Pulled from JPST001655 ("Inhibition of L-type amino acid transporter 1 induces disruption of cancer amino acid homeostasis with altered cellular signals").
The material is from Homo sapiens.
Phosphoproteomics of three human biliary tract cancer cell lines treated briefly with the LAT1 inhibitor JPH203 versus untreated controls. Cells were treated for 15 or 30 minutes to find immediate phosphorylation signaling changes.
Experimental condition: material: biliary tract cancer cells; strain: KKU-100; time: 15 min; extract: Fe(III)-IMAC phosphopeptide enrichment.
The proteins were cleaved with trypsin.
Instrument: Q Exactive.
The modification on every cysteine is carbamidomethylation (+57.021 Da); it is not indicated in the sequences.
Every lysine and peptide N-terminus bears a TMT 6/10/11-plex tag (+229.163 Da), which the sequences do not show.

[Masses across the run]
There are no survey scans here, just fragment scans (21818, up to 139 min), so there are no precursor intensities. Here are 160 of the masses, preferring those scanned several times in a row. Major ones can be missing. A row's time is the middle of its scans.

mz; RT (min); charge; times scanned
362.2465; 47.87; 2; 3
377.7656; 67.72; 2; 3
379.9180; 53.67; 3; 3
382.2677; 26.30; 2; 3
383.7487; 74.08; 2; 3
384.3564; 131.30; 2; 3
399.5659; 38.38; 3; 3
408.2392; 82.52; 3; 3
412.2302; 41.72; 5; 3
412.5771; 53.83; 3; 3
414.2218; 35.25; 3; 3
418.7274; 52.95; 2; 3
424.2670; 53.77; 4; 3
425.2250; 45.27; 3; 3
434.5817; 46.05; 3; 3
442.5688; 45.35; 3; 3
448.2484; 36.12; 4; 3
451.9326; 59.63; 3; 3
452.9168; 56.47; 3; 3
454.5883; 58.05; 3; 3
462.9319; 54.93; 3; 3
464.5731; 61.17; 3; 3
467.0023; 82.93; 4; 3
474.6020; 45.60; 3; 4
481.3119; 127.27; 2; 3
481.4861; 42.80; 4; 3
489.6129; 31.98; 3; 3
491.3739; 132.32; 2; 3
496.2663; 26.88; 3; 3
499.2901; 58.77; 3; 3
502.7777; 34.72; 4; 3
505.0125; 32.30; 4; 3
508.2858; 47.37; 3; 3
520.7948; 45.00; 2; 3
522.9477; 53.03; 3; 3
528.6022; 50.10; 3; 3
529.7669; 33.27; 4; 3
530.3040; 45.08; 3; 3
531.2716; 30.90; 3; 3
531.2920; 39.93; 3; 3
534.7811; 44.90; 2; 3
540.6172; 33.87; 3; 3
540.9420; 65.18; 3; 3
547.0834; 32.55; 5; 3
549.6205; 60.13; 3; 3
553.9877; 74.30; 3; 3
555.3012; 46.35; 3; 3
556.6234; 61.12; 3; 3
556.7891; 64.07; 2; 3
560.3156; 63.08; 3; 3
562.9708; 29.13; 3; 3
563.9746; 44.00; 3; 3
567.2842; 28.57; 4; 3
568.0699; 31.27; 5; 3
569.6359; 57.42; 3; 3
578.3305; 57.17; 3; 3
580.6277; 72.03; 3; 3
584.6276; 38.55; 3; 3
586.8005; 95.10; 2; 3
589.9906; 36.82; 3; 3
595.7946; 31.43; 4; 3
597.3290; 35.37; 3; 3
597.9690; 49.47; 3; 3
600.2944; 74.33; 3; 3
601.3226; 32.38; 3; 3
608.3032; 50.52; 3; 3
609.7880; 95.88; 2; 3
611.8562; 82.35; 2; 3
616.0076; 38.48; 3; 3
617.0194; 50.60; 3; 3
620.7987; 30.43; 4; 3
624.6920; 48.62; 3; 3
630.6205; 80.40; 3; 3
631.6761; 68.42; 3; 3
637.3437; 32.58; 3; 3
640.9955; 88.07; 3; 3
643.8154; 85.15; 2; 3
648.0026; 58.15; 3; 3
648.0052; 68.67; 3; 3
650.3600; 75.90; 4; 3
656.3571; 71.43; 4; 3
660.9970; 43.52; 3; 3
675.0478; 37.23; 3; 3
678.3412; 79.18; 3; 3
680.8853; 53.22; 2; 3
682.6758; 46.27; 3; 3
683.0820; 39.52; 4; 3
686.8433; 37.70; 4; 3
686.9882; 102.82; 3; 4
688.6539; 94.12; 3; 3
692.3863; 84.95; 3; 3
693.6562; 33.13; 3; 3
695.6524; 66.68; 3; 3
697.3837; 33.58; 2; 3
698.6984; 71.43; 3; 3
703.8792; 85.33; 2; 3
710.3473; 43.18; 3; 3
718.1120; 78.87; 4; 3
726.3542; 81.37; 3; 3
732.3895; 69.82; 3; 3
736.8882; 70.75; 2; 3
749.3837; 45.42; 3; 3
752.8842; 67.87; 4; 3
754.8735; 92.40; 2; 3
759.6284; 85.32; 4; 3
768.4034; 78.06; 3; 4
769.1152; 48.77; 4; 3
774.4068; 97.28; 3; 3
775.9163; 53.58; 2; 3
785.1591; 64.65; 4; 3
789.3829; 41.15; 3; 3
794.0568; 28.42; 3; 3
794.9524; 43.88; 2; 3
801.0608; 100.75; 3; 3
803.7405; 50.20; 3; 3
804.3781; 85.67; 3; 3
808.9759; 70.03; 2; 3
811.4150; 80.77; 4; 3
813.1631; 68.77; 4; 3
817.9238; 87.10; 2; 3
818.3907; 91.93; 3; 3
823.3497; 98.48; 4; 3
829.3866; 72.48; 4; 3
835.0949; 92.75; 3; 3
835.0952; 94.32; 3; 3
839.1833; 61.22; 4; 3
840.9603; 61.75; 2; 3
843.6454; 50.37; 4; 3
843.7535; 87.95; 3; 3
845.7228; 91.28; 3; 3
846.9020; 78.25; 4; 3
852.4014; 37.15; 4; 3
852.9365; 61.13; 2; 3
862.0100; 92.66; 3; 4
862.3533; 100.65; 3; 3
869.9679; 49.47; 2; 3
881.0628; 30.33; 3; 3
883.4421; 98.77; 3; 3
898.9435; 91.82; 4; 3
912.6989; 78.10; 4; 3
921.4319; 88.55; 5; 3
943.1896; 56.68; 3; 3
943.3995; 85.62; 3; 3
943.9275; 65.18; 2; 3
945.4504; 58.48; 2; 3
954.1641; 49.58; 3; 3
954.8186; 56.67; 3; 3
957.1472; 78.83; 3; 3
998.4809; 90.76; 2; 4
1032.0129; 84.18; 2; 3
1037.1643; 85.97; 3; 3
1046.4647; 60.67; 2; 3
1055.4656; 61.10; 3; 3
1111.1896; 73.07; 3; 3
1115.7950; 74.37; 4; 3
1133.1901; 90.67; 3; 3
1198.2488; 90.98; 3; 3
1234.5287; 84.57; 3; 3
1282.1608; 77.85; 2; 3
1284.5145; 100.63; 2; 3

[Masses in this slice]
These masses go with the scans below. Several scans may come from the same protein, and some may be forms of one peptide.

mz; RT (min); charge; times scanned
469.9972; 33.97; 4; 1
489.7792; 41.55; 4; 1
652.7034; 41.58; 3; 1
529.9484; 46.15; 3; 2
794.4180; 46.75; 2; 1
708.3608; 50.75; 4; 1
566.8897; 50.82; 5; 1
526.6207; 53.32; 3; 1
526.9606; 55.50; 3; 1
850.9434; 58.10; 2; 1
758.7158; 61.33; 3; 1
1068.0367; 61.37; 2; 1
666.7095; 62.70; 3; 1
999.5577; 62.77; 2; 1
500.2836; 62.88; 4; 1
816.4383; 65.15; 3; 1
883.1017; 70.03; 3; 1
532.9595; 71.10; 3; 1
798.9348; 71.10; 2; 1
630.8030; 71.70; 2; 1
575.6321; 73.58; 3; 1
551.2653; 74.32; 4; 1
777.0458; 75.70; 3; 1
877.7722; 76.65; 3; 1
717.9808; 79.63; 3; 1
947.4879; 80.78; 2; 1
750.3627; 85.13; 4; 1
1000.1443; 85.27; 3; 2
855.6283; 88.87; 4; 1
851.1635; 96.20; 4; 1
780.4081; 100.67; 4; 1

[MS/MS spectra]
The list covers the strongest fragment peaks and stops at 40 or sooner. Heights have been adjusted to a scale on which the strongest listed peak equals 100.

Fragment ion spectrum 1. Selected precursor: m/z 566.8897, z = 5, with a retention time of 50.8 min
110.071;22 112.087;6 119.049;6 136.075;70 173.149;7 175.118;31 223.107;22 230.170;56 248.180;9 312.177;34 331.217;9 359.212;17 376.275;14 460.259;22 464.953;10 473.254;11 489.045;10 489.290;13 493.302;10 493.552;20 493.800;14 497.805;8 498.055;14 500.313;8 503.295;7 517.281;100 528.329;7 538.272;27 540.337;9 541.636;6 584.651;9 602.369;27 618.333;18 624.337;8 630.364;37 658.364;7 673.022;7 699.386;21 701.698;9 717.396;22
Peptide call: ETGLSYTEDDKKAS(ph)PEHR (0.65) or ETGLSYT(ph)EDDKKASPEHR (0.20) or ETGLSY(ph)TEDDKKASPEHR (0.05)
From: Origin recognition complex subunit 1 (ORC1, Q13415)
Labelled peaks, assuming the first: 110.071 -> imm. H, 112.087 -> imm. R-NH3, 136.075 -> imm. Y, 175.118 -> y1, 230.170 -> cleaved tag, 312.177 -> y2, 331.217 -> a1, 359.212 -> b1, 460.259 -> b2, 489.290 -> a3, 517.281 -> b3, 538.272 -> y4, 602.369 -> a4, 630.364 -> b4, 699.386 -> b5-H2O, 717.396 -> b5

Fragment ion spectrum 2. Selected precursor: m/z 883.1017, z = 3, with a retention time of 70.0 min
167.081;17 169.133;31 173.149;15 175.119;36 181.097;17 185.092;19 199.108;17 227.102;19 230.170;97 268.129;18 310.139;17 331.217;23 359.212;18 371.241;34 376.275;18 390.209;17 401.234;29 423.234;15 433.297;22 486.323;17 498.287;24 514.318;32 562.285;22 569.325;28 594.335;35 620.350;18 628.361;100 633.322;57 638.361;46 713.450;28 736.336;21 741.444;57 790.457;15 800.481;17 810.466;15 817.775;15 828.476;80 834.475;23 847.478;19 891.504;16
Peptide call: GNLNLSPTSPETM(ox)AGPVPTS(ph)PVR (0.80) or GNLNLSPTSPETM(ox)AGPVPT(ph)SPVR (0.10)
From: Intermembrane lipid transfer protein VPS13B (VPS13B, Q7Z7G8)
Labelled peaks, assuming the first: 167.081 -> internal SP-H2O, 175.119 -> y1, 181.097 -> internal PT-H2O, 185.092 -> internal SP, 199.108 -> internal PT, 227.102 -> internal PE, 230.170 -> cleaved tag, 371.241 -> y3, 401.234 -> b2, 486.323 -> a3, 514.318 -> b3, 628.361 -> b4, 638.361 -> y6-H3PO4, 713.450 -> a5, 736.336 -> y6, 741.444 -> b5, 800.481 -> a6, 810.466 -> b6-H2O, 828.476 -> b6, 834.475 -> y8-H3PO4, 891.504 -> y9-H3PO4

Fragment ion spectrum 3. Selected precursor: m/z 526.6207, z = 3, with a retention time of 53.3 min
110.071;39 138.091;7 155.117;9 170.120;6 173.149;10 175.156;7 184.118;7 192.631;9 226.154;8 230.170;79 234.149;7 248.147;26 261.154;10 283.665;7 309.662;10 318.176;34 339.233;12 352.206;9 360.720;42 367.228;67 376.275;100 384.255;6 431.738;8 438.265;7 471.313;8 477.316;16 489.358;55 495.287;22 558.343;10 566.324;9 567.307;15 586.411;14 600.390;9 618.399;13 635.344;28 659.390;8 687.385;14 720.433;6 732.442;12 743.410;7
Peptide call: HQAS(ph)INELK (0.99)
From: Band 4.1-like protein 1 (EPB41L1, Q9H4G0)
Labelled peaks: 110.071 -> imm. H, 184.118 -> b1^2, 230.170 -> cleaved tag, 248.147 -> b2^2, 283.665 -> b3^2, 318.176 -> b4-H3PO4^2, 339.233 -> a1, 367.228 -> b1, 376.275 -> y1, 431.738 -> b6-H3PO4^2, 489.358 -> y2, 495.287 -> b2, 566.324 -> b3, 600.390 -> y3-H2O, 618.399 -> y3, 635.344 -> b4-H3PO4, 732.442 -> y4

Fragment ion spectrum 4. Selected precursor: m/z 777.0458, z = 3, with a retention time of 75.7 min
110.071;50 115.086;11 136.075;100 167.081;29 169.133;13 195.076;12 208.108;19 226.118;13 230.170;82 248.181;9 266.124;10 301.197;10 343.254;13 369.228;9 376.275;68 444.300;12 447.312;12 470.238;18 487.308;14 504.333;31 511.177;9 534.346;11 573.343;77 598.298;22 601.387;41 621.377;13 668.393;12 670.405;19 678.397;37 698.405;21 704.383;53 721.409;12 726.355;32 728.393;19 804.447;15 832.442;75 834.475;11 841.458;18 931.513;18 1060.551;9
Peptide call: LTEMQVESSYYS(ph)PQK with an M+1 precursor (0.95)
From: Intermembrane lipid transfer protein VPS13B (VPS13B, Q7Z7G8)
Labelled peaks: 136.075 -> imm. Y, 226.118 -> internal PQ, 230.170 -> cleaved tag, 301.197 -> y3^2, 343.254 -> b1, 376.275 -> y1, 444.300 -> b2, 487.308 -> y2-NH3, 504.333 -> y2, 573.343 -> b3, 601.387 -> y3, 670.405 -> y4-H3PO4, 704.383 -> b4, 804.447 -> a5, 832.442 -> b5, 931.513 -> b6, 1060.551 -> b7

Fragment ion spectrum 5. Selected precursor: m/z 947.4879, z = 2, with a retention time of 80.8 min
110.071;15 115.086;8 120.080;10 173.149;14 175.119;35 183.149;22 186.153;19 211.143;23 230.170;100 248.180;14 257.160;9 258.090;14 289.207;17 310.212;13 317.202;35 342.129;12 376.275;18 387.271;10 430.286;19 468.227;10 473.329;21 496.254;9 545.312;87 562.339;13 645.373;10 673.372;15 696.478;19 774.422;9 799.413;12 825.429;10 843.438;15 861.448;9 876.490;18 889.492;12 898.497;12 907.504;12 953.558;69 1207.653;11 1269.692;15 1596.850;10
Peptide call: SLDQTS(ph)PCPLVLVR (0.99)
From: Dynamin-binding protein (DNMBP, Q6XZF7)
Labelled peaks: 175.119 -> y1, 183.149 -> internal PL-CO, 211.143 -> internal PL, 230.170 -> cleaved tag, 257.160 -> y2-NH3, 258.090 -> internal PC, 289.207 -> a1, 310.212 -> internal PLV, 317.202 -> b1, 387.271 -> y3, 430.286 -> b2, 468.227 -> internal PCPL, 545.312 -> b3, 645.373 -> a4, 673.372 -> b4, 696.478 -> y6, 774.422 -> b5, 843.438 -> b6-H3PO4, 898.497 -> precursor-H3PO4^2, 953.558 -> y8

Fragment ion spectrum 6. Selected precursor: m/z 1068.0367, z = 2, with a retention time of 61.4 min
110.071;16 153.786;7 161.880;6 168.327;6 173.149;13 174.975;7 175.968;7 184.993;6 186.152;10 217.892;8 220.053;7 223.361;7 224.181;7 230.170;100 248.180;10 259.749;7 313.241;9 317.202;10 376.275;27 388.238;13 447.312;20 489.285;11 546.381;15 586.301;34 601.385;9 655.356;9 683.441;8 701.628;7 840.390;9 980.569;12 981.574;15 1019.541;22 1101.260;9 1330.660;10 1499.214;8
Peptide call: SAES(ph)PSWTPAEHVAK (0.80) or SAESPSWT(ph)PAEHVAK (0.10) or SAESPS(ph)WTPAEHVAK (0.10)
From: Origin recognition complex subunit 1 (ORC1, Q13415)
Labelled peaks, assuming the first: 110.071 -> imm. H, 230.170 -> cleaved tag, 317.202 -> b1, 376.275 -> y1, 388.238 -> b2, 447.312 -> y2, 489.285 -> a3, 546.381 -> y3, 586.301 -> b4-H3PO4, 683.441 -> y4, 980.569 -> y7

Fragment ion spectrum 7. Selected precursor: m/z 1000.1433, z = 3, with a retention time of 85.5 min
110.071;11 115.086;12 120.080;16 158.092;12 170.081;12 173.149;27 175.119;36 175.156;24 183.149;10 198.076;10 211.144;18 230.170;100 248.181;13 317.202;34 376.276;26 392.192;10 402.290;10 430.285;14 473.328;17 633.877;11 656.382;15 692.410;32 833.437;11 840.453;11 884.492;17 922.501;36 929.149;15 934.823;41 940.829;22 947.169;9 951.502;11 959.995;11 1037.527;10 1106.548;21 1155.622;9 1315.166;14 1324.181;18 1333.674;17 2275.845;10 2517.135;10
Peptide call: SLPELDRDKS(ph)DS(ph)DTEGLLFSR (0.99)
From: Band 4.1-like protein 1 (EPB41L1, Q9H4G0)
Labelled peaks: 120.080 -> imm. F, 158.092 -> y1-NH3, 175.119 -> y1, 230.170 -> cleaved tag, 317.202 -> b1, 392.192 -> y3-NH3, 402.290 -> a2, 430.285 -> b2, 656.382 -> b4, 692.410 -> y6, 884.492 -> b6, 922.501 -> y8, 1037.527 -> y9, 1106.548 -> y10-H3PO4, 1155.622 -> b8

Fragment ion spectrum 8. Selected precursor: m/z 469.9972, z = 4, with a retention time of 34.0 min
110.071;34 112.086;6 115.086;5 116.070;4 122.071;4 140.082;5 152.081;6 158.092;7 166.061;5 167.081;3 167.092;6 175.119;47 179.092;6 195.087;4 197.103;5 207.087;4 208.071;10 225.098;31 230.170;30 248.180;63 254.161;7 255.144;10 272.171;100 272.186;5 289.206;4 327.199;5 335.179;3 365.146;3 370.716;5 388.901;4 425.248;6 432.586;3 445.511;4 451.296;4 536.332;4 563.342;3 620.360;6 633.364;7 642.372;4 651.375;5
Peptide call: unassigned

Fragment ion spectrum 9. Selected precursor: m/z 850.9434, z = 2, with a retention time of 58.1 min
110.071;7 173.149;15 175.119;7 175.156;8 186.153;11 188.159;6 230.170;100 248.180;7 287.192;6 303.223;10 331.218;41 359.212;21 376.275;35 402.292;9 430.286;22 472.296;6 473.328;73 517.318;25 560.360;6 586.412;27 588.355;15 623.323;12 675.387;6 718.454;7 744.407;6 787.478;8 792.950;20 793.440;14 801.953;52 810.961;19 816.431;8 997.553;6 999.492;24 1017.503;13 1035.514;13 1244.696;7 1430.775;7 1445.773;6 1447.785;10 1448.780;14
Peptide call: TVSASS(ph)TGDLPK (0.75) or TVSASST(ph)GDLPK (0.20)
From: SRSF protein kinase 2 (SRPK2, P78362)
Labelled peaks, assuming the first: 230.170 -> cleaved tag, 303.223 -> a1, 331.218 -> b1, 376.275 -> y1, 402.292 -> a2, 430.286 -> b2, 473.328 -> y2, 517.318 -> b3, 560.360 -> a4, 586.412 -> y3, 588.355 -> b4, 675.387 -> b5, 744.407 -> b6-H3PO4, 801.953 -> precursor-H3PO4^2, 1017.503 -> b9-H3PO4

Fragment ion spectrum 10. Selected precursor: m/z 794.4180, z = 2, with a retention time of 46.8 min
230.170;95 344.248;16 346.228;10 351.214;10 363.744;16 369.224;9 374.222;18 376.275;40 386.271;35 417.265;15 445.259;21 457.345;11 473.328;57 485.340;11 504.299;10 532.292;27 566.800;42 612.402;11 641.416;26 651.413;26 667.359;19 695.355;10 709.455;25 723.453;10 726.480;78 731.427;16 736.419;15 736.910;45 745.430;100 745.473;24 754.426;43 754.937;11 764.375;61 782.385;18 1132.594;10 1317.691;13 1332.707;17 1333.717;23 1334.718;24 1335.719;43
Peptide call: GSASYS(ph)PPRK (0.99)
From: Protein POLR1D, isoform 2 (POLR1D, P0DPB5)
Labelled peaks: 230.170 -> cleaved tag, 346.228 -> a2, 351.214 -> internal PPR, 374.222 -> b2, 376.275 -> y1, 417.265 -> a3, 445.259 -> b3, 504.299 -> a4, 532.292 -> b4, 612.402 -> y3-NH3, 667.359 -> a5, 695.355 -> b5, 709.455 -> y4-NH3, 726.480 -> y4, 745.430 -> precursor-H3PO4^2, 764.375 -> b6-H3PO4

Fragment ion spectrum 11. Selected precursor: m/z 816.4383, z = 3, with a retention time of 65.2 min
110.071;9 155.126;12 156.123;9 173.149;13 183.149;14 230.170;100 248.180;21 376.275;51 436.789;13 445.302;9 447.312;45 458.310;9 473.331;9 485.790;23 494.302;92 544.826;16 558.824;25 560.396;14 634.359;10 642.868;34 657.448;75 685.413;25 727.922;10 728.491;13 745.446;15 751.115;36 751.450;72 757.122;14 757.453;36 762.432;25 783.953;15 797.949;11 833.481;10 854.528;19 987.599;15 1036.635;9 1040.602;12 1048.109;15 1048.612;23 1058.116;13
Peptide call: RKEDEVS(ph)IGS(ph)APLAK (0.99)
From: Intermembrane lipid transfer protein VPS13B (VPS13B, Q7Z7G8)
Labelled peaks: 230.170 -> cleaved tag, 376.275 -> y1, 436.789 -> b3^2, 447.312 -> y2, 485.790 -> b4-NH3^2, 494.302 -> b4^2, 558.824 -> b5^2, 560.396 -> y3, 642.868 -> b7-H3PO4^2, 657.448 -> y4, 727.922 -> b9-H3PO4^2, 728.491 -> y5, 854.528 -> y7-H3PO4, 987.599 -> b4

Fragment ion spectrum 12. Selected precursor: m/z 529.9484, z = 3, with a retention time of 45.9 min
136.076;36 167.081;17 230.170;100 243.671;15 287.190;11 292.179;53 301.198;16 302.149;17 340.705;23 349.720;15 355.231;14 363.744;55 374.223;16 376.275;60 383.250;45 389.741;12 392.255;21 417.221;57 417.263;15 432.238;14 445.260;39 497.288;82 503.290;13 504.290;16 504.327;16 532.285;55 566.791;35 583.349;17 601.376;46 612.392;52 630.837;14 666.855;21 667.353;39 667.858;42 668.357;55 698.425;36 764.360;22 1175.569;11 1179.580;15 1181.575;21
Same neutral mass as scan 10, at another charge. Recurring here: scan 10's b2, b3 and y1.
Peptide call: GSASYS(ph)PPRK (0.80) or GSASY(ph)SPPRK (0.15)
From: Protein POLR1D, isoform 2 (POLR1D, P0DPB5)
Labelled peaks, assuming the first: 136.076 -> imm. Y, 230.170 -> cleaved tag, 287.190 -> b1, 355.231 -> y4-NH3^2, 363.744 -> y4^2, 374.223 -> b2, 376.275 -> y1, 417.263 -> a3, 445.260 -> b3, 497.288 -> precursor-H3PO4^3

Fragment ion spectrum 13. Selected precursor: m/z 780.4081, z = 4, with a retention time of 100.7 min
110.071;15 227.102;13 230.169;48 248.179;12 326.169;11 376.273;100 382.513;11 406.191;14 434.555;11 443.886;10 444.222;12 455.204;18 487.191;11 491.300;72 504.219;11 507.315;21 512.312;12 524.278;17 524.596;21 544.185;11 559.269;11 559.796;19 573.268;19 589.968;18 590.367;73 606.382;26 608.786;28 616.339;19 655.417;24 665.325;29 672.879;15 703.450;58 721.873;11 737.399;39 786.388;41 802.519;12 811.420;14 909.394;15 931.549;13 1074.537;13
Peptide call: RGSS(ph)PDVHALLEITEESDAVLVDK (0.75) or RGS(ph)SPDVHALLEITEESDAVLVDK (0.25)
From: Caveolae-associated protein 1 (CAVIN1, Q6NZI2)
Labelled peaks, assuming the first: 110.071 -> imm. H, 230.169 -> cleaved tag, 376.273 -> y1, 382.513 -> b8^3, 406.191 -> b9^3, 443.886 -> b10^3, 444.222 -> b10^3 iso1, 455.204 -> b6^2, 491.300 -> y2, 512.312 -> b3-H2O, 524.278 -> b8-H3PO4^2, 524.596 -> b12^3, 559.796 -> b9-H3PO4^2, 573.268 -> b8^2, 590.367 -> y3, 608.786 -> b9^2, 616.339 -> b10-H3PO4^2, 665.325 -> b10^2, 672.879 -> b11-H3PO4^2, 703.450 -> y4, 721.873 -> b11^2, 737.399 -> y18^3, 786.388 -> b12^2, 802.519 -> y5, 811.420 -> b6-H3PO4, 909.394 -> b6, 1074.537 -> b18-H3PO4^2

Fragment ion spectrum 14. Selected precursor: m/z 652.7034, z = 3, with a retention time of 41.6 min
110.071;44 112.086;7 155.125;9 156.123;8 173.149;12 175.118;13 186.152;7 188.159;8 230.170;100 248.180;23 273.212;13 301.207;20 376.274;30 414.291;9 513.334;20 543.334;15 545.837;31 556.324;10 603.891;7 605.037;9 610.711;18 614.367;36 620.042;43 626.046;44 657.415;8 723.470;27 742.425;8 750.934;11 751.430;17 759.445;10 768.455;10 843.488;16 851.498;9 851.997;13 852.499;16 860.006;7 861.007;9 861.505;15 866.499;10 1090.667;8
Peptide call: AIERS(ph)PGGRPIHK (0.99)
From: Mitochondrial fission regulator 2 (MTFR2, Q6P444)
Labelled peaks: 110.071 -> imm. H, 112.086 -> imm. R-NH3, 230.170 -> cleaved tag, 273.212 -> a1, 301.207 -> b1, 376.274 -> y1, 414.291 -> b2, 513.334 -> y2, 543.334 -> b3, 545.837 -> y8^2, 620.042 -> precursor-H3PO4^3, 723.470 -> y4, 768.455 -> b5-H3PO4, 1090.667 -> y8

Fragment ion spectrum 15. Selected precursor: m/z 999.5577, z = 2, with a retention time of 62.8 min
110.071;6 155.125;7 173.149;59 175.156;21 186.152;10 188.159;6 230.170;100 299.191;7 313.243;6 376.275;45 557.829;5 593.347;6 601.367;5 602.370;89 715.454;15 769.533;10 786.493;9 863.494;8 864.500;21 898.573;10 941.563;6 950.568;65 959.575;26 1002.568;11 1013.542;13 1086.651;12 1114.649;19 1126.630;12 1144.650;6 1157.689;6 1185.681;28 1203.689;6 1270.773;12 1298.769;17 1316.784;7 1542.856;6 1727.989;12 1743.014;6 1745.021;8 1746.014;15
Peptide call: S(ph)LKESEALPEK (0.99)
From: Caveolae-associated protein 1 (CAVIN1, Q6NZI2)
Labelled peaks: 230.170 -> cleaved tag, 376.275 -> y1, 557.829 -> b6-H3PO4^2, 593.347 -> b7-H3PO4^2, 602.370 -> y3, 715.454 -> y4, 769.533 -> b3-H3PO4, 786.493 -> y5, 898.573 -> b4-H3PO4, 950.568 -> precursor-H3PO4^2, 1002.568 -> y7, 1114.649 -> b6-H3PO4, 1185.681 -> b7-H3PO4, 1298.769 -> b8-H3PO4

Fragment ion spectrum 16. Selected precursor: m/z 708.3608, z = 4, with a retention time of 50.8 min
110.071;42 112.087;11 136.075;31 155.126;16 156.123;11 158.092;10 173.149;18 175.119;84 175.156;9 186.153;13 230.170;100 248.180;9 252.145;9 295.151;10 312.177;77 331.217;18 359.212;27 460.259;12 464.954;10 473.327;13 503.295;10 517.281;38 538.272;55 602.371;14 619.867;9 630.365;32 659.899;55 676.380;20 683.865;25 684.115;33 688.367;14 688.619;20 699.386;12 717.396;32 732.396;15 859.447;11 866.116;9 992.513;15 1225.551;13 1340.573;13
Peptide call: ETGLSYTEDDKKAS(ph)PEHR (0.70) or ETGLSYT(ph)EDDKKASPEHR (0.15) or another sequence or form (0.15)
From: Origin recognition complex subunit 1 (ORC1, Q13415)
Labelled peaks, assuming the first: 110.071 -> imm. H, 112.087 -> imm. R-NH3, 136.075 -> imm. Y, 158.092 -> y1-NH3, 175.119 -> y1, 230.170 -> cleaved tag, 295.151 -> y2-NH3, 312.177 -> y2, 331.217 -> a1, 359.212 -> b1, 460.259 -> b2, 517.281 -> b3, 538.272 -> y4, 602.371 -> a4, 630.365 -> b4, 683.865 -> precursor-H3PO4^4, 684.115 -> precursor-H3PO4^4 iso1, 699.386 -> b5-H2O, 717.396 -> b5

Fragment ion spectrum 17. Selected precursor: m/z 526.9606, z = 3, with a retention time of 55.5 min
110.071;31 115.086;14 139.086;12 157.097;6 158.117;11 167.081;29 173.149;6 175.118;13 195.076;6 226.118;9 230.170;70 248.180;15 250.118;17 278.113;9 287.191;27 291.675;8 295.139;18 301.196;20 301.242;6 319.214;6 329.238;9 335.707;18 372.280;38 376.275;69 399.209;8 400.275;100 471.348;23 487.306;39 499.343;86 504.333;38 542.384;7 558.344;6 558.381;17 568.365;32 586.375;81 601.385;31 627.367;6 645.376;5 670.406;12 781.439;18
Peptide call: GLVSPQS(ph)PQK (0.99)
From: B-cell lymphoma 6 protein (BCL6, P41182)
Labelled peaks: 226.118 -> internal PQ, 230.170 -> cleaved tag, 287.191 -> b1, 301.196 -> y3^2, 335.707 -> y4-H3PO4^2, 372.280 -> a2, 376.275 -> y1, 400.275 -> b2, 471.348 -> a3, 487.306 -> y2-NH3, 499.343 -> b3, 504.333 -> y2, 558.381 -> a4, 568.365 -> b4-H2O, 586.375 -> b4, 601.385 -> y3, 670.406 -> y4-H3PO4

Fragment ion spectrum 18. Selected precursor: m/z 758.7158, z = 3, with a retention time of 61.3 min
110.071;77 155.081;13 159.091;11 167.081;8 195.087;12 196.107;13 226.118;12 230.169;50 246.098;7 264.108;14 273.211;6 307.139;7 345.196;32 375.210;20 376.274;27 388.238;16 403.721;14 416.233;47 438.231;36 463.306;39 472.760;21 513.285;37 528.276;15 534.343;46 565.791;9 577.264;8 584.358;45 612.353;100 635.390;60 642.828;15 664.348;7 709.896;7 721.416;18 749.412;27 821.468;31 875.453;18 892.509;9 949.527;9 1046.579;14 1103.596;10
Peptide call: DAPVHGS(ph)PTGPGAWTASK (0.99)
From: Programmed cell death protein 2-like (PDCD2L, Q9BRP1)
Labelled peaks: 110.071 -> imm. H, 155.081 -> internal GP, 159.091 -> imm. W, 195.087 -> internal HG, 226.118 -> internal PGA, 230.169 -> cleaved tag, 345.196 -> b1, 375.210 -> b5^2, 376.274 -> y1, 388.238 -> a2, 403.721 -> b6^2, 416.233 -> b2, 438.231 -> b7-H3PO4^2, 463.306 -> y2, 513.285 -> b3, 534.343 -> y3, 565.791 -> b10-H3PO4^2, 577.264 -> b9-H2O^2, 584.358 -> a4, 612.353 -> b4, 635.390 -> y4, 642.828 -> b12-H3PO4^2, 721.416 -> a5, 749.412 -> b5, 821.468 -> y5, 875.453 -> b7-H3PO4, 892.509 -> y6, 949.527 -> y7, 1046.579 -> y8, 1103.596 -> y9

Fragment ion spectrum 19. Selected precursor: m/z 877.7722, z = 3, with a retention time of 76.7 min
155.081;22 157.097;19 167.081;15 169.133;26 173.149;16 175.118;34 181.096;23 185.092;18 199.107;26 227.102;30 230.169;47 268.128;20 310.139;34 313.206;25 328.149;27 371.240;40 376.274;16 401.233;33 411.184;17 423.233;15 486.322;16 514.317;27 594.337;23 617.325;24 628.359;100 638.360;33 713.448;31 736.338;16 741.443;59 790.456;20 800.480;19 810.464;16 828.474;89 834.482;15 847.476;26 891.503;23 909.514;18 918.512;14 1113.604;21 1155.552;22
Peptide call: GNLNLSPTSPETMAGPVPTS(ph)PVR (0.95) or GNLNLSPTSPETMAGPVPT(ph)SPVR (0.05)
From: Intermembrane lipid transfer protein VPS13B (VPS13B, Q7Z7G8)
Labelled peaks, assuming the first: 155.081 -> internal GP, 157.097 -> internal SP-CO, 167.081 -> internal SP-H2O, 175.118 -> y1, 181.096 -> internal PT-H2O, 185.092 -> internal SP, 199.107 -> internal PT, 227.102 -> internal PE, 230.169 -> cleaved tag, 310.139 -> internal PET-H2O, 328.149 -> internal PET, 371.240 -> y3, 401.233 -> b2, 486.322 -> a3, 514.317 -> b3, 628.359 -> b4, 638.360 -> y6-H3PO4, 713.448 -> a5, 736.338 -> y6, 741.443 -> b5, 800.480 -> a6, 810.464 -> b6-H2O, 828.474 -> b6, 834.482 -> y8-H3PO4, 891.503 -> y9-H3PO4, 1113.604 -> b9

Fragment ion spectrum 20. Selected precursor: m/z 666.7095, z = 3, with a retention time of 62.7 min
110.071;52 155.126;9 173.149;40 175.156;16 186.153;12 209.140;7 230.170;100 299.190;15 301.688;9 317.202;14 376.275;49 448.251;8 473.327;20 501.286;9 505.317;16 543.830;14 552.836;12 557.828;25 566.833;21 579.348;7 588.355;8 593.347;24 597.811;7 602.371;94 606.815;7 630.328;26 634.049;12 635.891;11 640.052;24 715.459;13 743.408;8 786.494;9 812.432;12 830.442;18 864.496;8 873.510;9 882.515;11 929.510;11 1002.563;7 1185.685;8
Same neutral mass as scan 15, in a different charge state and at about the same time. Shared peaks include scan 15's y1, y3, y4, y5 and y7.
Peptide call: S(ph)LKESEALPEK (0.75) or SLKES(ph)EALPEK (0.25)
From: Caveolae-associated protein 1 (CAVIN1, Q6NZI2)
Labelled peaks, assuming the first: 230.170 -> cleaved tag, 301.688 -> y3^2, 376.275 -> y1, 505.317 -> y2, 557.828 -> b6-H3PO4^2, 593.347 -> b7-H3PO4^2, 597.811 -> b6-H2O^2, 602.371 -> y3, 606.815 -> b6^2, 634.049 -> precursor-H3PO4^3, 715.459 -> y4, 786.494 -> y5, 1002.563 -> y7, 1185.685 -> b7-H3PO4

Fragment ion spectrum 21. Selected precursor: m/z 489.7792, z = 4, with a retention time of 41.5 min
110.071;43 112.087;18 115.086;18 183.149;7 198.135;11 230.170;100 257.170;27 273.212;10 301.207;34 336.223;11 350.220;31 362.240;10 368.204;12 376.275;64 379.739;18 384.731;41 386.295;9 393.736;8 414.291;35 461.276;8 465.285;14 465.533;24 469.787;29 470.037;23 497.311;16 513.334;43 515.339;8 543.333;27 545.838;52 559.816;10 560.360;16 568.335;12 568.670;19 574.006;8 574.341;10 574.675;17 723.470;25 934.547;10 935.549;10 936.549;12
The same neutral mass as scan 14, at another charge and at about the same time. The peaks in common include scan 14's b1, b2, b3, y1, y2, y4 and y8^2.
Peptide call: AIERS(ph)PGGRPIHK (0.99)
From: Mitochondrial fission regulator 2 (MTFR2, Q6P444)
Labelled peaks: 110.071 -> imm. H, 112.087 -> imm. R-NH3, 230.170 -> cleaved tag, 257.170 -> y2^2, 273.212 -> a1, 301.207 -> b1, 350.220 -> b4^2, 362.240 -> y4^2, 368.204 -> internal PGGR, 376.275 -> y1, 384.731 -> b5-H3PO4^2, 386.295 -> a2, 414.291 -> b2, 465.285 -> precursor-H3PO4^4, 465.533 -> precursor-H3PO4^4 iso1, 497.311 -> y7^2, 513.334 -> y2, 515.339 -> a3, 543.333 -> b3, 545.838 -> y8^2, 568.335 -> b9-H3PO4^2, 723.470 -> y4

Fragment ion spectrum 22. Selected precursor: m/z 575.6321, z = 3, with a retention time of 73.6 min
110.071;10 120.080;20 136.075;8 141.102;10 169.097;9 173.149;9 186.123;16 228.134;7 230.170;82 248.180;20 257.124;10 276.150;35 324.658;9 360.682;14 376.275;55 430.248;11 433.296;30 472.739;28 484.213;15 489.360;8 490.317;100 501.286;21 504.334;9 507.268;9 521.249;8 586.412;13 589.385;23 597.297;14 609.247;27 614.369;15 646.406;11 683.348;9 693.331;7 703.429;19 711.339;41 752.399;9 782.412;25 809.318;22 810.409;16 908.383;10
Peptide call: no peptide assigned

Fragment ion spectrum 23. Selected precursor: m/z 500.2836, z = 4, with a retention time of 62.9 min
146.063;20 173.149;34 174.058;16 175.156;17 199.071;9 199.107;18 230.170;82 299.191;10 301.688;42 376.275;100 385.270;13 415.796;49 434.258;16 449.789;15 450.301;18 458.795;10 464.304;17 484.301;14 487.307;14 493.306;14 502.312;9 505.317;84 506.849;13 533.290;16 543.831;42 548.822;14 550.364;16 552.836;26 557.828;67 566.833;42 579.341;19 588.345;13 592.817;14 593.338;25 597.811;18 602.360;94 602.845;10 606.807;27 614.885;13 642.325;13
Peptide call: S(ph)LKESEALPEK (0.98)
From: Caveolae-associated protein 1 (CAVIN1, Q6NZI2)
Labelled peaks: 230.170 -> cleaved tag, 301.688 -> y3^2, 376.275 -> y1, 385.270 -> b3-H3PO4^2, 434.258 -> b3^2, 449.789 -> b4-H3PO4^2, 487.307 -> y2-H2O, 493.306 -> b5-H3PO4^2, 505.317 -> y2, 533.290 -> b5-H2O^2, 557.828 -> b6-H3PO4^2, 597.811 -> b6-H2O^2

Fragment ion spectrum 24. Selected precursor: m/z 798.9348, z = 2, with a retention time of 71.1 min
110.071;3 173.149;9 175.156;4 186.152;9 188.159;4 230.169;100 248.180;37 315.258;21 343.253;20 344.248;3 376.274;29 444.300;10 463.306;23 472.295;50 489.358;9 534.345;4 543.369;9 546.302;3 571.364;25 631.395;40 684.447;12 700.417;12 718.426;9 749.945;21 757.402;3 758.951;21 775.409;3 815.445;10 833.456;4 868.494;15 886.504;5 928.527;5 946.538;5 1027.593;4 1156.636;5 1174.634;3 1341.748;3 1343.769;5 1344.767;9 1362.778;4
Peptide call: IEVLDS(ph)PASK (0.99)
From: NOP protein chaperone 1 (NOPCHAP1, Q8N5I9)
Labelled peaks: 230.169 -> cleaved tag, 315.258 -> a1, 343.253 -> b1, 376.274 -> y1, 444.300 -> a2, 463.306 -> y2, 472.295 -> b2, 534.345 -> y3, 543.369 -> a3, 571.364 -> b3, 631.395 -> y4, 684.447 -> b4, 700.417 -> y5-H3PO4, 749.945 -> precursor-H3PO4^2, 815.445 -> y6-H3PO4, 868.494 -> b6-H3PO4, 928.527 -> y7-H3PO4, 1027.593 -> y8-H3PO4, 1156.636 -> y9-H3PO4

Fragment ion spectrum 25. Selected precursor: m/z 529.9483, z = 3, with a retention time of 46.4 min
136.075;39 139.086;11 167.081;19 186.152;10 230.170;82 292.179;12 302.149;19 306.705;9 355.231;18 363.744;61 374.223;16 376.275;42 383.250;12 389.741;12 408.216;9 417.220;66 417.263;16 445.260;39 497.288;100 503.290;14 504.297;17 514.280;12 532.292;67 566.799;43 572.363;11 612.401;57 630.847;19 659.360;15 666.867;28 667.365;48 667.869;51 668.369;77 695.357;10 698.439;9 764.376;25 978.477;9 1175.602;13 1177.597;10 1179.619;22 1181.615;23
The same neutral mass as scan 10, at another charge and at about the same time. Shared peaks include scan 10's b2, b3, b4, b5 and y1.
Peptide call: GSASYS(ph)PPRK (0.99)
From: Protein POLR1D, isoform 2 (POLR1D, P0DPB5)
Labelled peaks: 136.075 -> imm. Y, 230.170 -> cleaved tag, 306.705 -> y3-NH3^2, 355.231 -> y4-NH3^2, 363.744 -> y4^2, 374.223 -> b2, 376.275 -> y1, 417.263 -> a3, 445.260 -> b3, 497.288 -> precursor-H3PO4^3, 504.297 -> a4, 514.280 -> b4-H2O, 532.292 -> b4, 612.401 -> y3-NH3, 695.357 -> b5, 764.376 -> b6-H3PO4

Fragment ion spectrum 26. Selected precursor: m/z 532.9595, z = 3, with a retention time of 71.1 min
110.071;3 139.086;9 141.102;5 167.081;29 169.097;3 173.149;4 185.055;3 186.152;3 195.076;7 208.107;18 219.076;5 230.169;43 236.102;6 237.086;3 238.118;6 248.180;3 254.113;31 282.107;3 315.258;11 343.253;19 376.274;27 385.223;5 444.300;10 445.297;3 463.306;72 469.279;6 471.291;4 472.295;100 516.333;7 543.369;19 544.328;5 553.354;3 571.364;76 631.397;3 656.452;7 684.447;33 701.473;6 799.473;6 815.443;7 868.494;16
Same neutral mass as scan 24, in a different charge state and at about the same time. Recurring here: scan 24's b1, b2, b3, b4, y1, y2 and y4.
Peptide call: IEVLDS(ph)PASK (0.99)
From: NOP protein chaperone 1 (NOPCHAP1, Q8N5I9)
Labelled peaks: 141.102 -> internal PA-CO, 169.097 -> internal PA, 230.169 -> cleaved tag, 315.258 -> a1, 343.253 -> b1, 376.274 -> y1, 444.300 -> a2, 445.297 -> y2-H2O, 463.306 -> y2, 472.295 -> b2, 516.333 -> y3-H2O, 543.369 -> a3, 553.354 -> b3-H2O, 571.364 -> b3, 631.397 -> y4, 656.452 -> a4, 684.447 -> b4, 799.473 -> b5, 815.443 -> y6-H3PO4, 868.494 -> b6-H3PO4

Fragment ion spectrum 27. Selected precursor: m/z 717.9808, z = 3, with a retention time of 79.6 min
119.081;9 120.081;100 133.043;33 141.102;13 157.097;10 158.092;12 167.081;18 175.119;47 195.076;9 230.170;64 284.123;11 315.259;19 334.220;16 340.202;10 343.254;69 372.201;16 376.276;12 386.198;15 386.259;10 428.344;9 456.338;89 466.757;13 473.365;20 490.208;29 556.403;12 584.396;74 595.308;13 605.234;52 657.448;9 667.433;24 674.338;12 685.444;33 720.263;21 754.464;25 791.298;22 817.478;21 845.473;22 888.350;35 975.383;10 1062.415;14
Peptide call: LLQTCFSSPADDS(ph)MDR (0.99)
From: Hsp70-binding protein 1 (HSPBP1, Q9NZL4)
Labelled peaks: 120.081 -> imm. F, 133.043 -> imm. C(cam), 158.092 -> y1-NH3, 175.119 -> y1, 230.170 -> cleaved tag, 284.123 -> internal PAD, 315.259 -> a1, 343.254 -> b1, 428.344 -> a2, 456.338 -> b2, 490.208 -> y4-H3PO4, 556.403 -> a3, 584.396 -> b3, 605.234 -> y5-H3PO4, 657.448 -> a4, 667.433 -> b4-H2O, 685.444 -> b4, 720.263 -> y6-H3PO4, 791.298 -> y7-H3PO4, 817.478 -> a5, 845.473 -> b5, 888.350 -> y8-H3PO4, 975.383 -> y9-H3PO4, 1062.415 -> y10-H3PO4

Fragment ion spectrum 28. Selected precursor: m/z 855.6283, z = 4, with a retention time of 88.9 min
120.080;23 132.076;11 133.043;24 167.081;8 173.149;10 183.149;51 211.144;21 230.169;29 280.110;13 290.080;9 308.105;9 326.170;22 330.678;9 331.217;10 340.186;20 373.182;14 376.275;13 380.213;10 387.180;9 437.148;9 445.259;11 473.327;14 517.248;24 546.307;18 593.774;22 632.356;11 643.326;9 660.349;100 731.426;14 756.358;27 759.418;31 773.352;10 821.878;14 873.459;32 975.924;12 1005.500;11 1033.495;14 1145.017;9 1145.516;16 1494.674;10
Peptide call: TNTNVNCPIECFMPLDVQADREDS(ph)RE (0.90)
From: Fibronectin (FN1, P02751)
Labelled peaks: 120.080 -> imm. F, 133.043 -> imm. C(cam), 183.149 -> internal PI-CO, 211.144 -> internal PI, 230.169 -> cleaved tag, 280.110 -> internal CF-CO, 290.080 -> internal EC, 308.105 -> internal CF, 326.170 -> internal PLD, 331.217 -> b1, 340.186 -> internal PIE, 373.182 -> y3-H3PO4, 387.180 -> y6-H3PO4^2, 437.148 -> internal ECF, 445.259 -> b2, 546.307 -> b3, 593.774 -> y10-H3PO4^2, 632.356 -> a4, 643.326 -> b4-NH3, 660.349 -> b4, 731.426 -> a5, 756.358 -> y13-H3PO4^2, 759.418 -> b5, 773.352 -> y6-H3PO4, 821.878 -> y14-H3PO4^2, 873.459 -> b6, 1005.500 -> a7, 1033.495 -> b7, 1145.017 -> y19-H3PO4^2, 1145.516 -> y19-H3PO4^2 iso1

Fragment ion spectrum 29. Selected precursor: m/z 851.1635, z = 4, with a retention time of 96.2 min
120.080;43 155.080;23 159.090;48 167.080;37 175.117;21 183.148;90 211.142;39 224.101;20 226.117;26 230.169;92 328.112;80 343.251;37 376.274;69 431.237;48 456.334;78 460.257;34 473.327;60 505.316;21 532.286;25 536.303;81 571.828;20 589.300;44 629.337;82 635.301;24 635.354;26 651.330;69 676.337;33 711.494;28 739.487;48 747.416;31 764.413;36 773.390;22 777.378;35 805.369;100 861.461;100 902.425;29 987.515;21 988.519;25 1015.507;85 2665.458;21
Peptide call: TEESEPLPSCPGS(ph)PPLPDDLLPLDCK (0.60) or TEESEPLPS(ph)CPGSPPLPDDLLPLDCK (0.25)
From: STAGA complex 65 subunit gamma (SUPT7L, O94864)
Labelled peaks, assuming the first: 230.169 -> cleaved tag, 328.112 -> internal PDD, 376.274 -> y1, 431.237 -> y5^2, 460.257 -> b2, 536.303 -> y2, 589.300 -> b3, 635.301 -> internal PPLPDD, 651.330 -> y3, 676.337 -> b4, 764.413 -> y4, 777.378 -> a5, 805.369 -> b5, 861.461 -> y5, 902.425 -> b6, 987.515 -> a7, 988.519 -> a7 iso1, 1015.507 -> b7

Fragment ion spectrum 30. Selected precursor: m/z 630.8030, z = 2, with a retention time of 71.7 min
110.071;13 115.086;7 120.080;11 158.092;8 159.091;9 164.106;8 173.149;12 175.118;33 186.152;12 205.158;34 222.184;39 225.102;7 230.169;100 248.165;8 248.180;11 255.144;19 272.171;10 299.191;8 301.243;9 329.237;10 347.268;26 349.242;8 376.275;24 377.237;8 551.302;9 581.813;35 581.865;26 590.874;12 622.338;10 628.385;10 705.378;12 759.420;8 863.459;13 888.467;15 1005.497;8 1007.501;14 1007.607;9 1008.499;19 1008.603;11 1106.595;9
Peptide call: FSSAT(ph)WPR (0.95)
From: Microtubule-actin cross-linking factor 1, isoforms 6/7 (MACF1, O94854)
Labelled peaks: 120.080 -> imm. F, 158.092 -> y1-NH3, 159.091 -> imm. W, 175.118 -> y1, 230.169 -> cleaved tag, 255.144 -> y2-NH3, 272.171 -> y2, 349.242 -> a1, 377.237 -> b1, 551.302 -> b3, 581.813 -> precursor-H3PO4^2, 622.338 -> b4, 705.378 -> b5-H3PO4

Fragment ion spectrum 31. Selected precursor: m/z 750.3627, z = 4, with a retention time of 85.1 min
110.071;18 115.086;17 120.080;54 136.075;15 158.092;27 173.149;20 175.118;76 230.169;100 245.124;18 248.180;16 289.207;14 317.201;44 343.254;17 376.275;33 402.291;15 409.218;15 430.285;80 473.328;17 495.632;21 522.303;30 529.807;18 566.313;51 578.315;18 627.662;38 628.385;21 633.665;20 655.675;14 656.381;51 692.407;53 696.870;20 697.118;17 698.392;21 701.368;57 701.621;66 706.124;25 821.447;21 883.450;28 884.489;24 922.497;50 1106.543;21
The same neutral mass as scan 7, at another charge and at about the same time. The peaks in common include that scan's b1, b2, b4, b6, y1, y6 and y8.
Peptide call: SLPELDRDKS(ph)DS(ph)DTEGLLFSR (0.98)
From: Band 4.1-like protein 1 (EPB41L1, Q9H4G0)
Labelled peaks: 120.080 -> imm. F, 158.092 -> y1-NH3, 175.118 -> y1, 230.169 -> cleaved tag, 245.124 -> y2-NH3, 289.207 -> a1, 317.201 -> b1, 402.291 -> a2, 409.218 -> y3, 430.285 -> b2, 522.303 -> y4, 578.315 -> b8^2, 628.385 -> a4, 656.381 -> b4, 692.407 -> y6, 821.447 -> y7, 884.489 -> b6, 922.497 -> y8, 1106.543 -> y10-H3PO4

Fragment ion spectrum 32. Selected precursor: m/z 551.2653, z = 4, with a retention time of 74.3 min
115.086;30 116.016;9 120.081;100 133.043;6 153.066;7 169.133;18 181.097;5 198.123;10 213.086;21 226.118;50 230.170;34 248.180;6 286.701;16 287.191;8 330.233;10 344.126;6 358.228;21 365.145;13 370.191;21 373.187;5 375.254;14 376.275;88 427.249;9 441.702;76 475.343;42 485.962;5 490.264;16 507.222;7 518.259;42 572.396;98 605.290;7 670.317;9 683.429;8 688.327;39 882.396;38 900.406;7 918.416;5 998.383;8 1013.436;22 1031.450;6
Peptide call: GACST(ph)PDMPQFEPVK (0.98)
From: Band 4.1-like protein 1 (EPB41L1, Q9H4G0)
Labelled peaks: 120.081 -> imm. F, 133.043 -> imm. C(cam), 198.123 -> internal PQ-CO, 213.086 -> internal PD, 226.118 -> internal PQ, 230.170 -> cleaved tag, 286.701 -> y3^2, 287.191 -> b1, 330.233 -> a2, 344.126 -> internal PDM, 358.228 -> b2, 373.187 -> internal PQF, 376.275 -> y1, 475.343 -> y2, 490.264 -> a3, 518.259 -> b3, 572.396 -> y3, 605.290 -> b4, 683.429 -> y4-H2O, 688.327 -> b5-H3PO4, 900.406 -> b7-H3PO4, 998.383 -> b7, 1031.450 -> b8-H3PO4

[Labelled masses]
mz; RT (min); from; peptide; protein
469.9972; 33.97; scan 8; unknown; -
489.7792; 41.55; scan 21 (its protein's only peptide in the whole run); AIERS(ph)PGGRPIHK; MTFR2 (rests on one peptide)
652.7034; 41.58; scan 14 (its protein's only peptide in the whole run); AIERS(ph)PGGRPIHK; MTFR2 (rests on one peptide)
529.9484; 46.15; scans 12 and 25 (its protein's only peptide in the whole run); GSASYS(ph)PPRK; POLR1D (rests on one peptide)
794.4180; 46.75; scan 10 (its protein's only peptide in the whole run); GSASYS(ph)PPRK; POLR1D (rests on one peptide)
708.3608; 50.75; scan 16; ETGLSYTEDDKKAS(ph)PEHR (site uncertain); ORC1
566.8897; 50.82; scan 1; ETGLSYTEDDKKAS(ph)PEHR (site uncertain); ORC1
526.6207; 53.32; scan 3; HQAS(ph)INELK; EPB41L1
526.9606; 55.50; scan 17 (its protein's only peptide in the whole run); GLVSPQS(ph)PQK; BCL6 (rests on one peptide)
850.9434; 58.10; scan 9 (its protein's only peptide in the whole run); TVSASS(ph)TGDLPK (site uncertain); SRPK2 (rests on one peptide)
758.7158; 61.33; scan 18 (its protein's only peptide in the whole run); DAPVHGS(ph)PTGPGAWTASK; PDCD2L (rests on one peptide)
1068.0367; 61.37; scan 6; SAES(ph)PSWTPAEHVAK (site uncertain); ORC1
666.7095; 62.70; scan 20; S(ph)LKESEALPEK (site uncertain); CAVIN1
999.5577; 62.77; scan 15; S(ph)LKESEALPEK; CAVIN1
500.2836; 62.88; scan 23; S(ph)LKESEALPEK; CAVIN1
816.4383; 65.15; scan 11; RKEDEVS(ph)IGS(ph)APLAK; VPS13B
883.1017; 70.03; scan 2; GNLNLSPTSPETM(ox)AGPVPTS(ph)PVR (site uncertain); VPS13B
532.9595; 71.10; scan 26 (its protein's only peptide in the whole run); IEVLDS(ph)PASK; NOPCHAP1 (rests on one peptide)
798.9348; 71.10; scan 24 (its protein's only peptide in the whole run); IEVLDS(ph)PASK; NOPCHAP1 (rests on one peptide)
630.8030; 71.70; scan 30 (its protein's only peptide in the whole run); FSSAT(ph)WPR; MACF1 (rests on one peptide)
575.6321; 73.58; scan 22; unknown; -
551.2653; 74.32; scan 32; GACST(ph)PDMPQFEPVK; EPB41L1
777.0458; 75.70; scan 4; LTEMQVESSYYS(ph)PQK with an M+1 precursor; VPS13B
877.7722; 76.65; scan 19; GNLNLSPTSPETMAGPVPTS(ph)PVR (site uncertain); VPS13B
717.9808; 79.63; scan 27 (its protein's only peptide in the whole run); LLQTCFSSPADDS(ph)MDR; HSPBP1 (rests on one peptide)
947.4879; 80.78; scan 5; SLDQTS(ph)PCPLVLVR; DNMBP
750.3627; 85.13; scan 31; SLPELDRDKS(ph)DS(ph)DTEGLLFSR; EPB41L1
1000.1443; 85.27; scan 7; SLPELDRDKS(ph)DS(ph)DTEGLLFSR; EPB41L1
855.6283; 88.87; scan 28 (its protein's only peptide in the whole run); TNTNVNCPIECFMPLDVQADREDS(ph)RE; FN1 (rests on one peptide)
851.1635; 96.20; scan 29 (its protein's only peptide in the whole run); TEESEPLPSCPGS(ph)PPLPDDLLPLDCK (site uncertain); SUPT7L (rests on one peptide)
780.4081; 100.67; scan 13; RGSS(ph)PDVHALLEITEESDAVLVDK (site uncertain); CAVIN1

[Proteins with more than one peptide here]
- Scans 1, 6 and 16: 2 peptides of Origin recognition complex subunit 1 (ORC1, Q13415). These scans cover residues 196-210 and 298-315 of its 861 residues.
- Scans 2, 4, 11 and 19: 3 peptides of Intermembrane lipid transfer protein VPS13B (VPS13B, Q7Z7G8). These scans cover residues 403-417, 993-1007 and 1244-1266 of its 4022 residues.
- Scans 3, 7, 31 and 32: 3 peptides of Band 4.1-like protein 1 (EPB41L1, Q9H4G0). These scans cover residues 507-515, 639-659 and 682-696 of its 881 residues.
- Scans 13, 15, 20 and 23: 2 peptides of Caveolae-associated protein 1 (CAVIN1, Q6NZI2). These scans cover residues 171-181 and 363-386 of its 390 residues.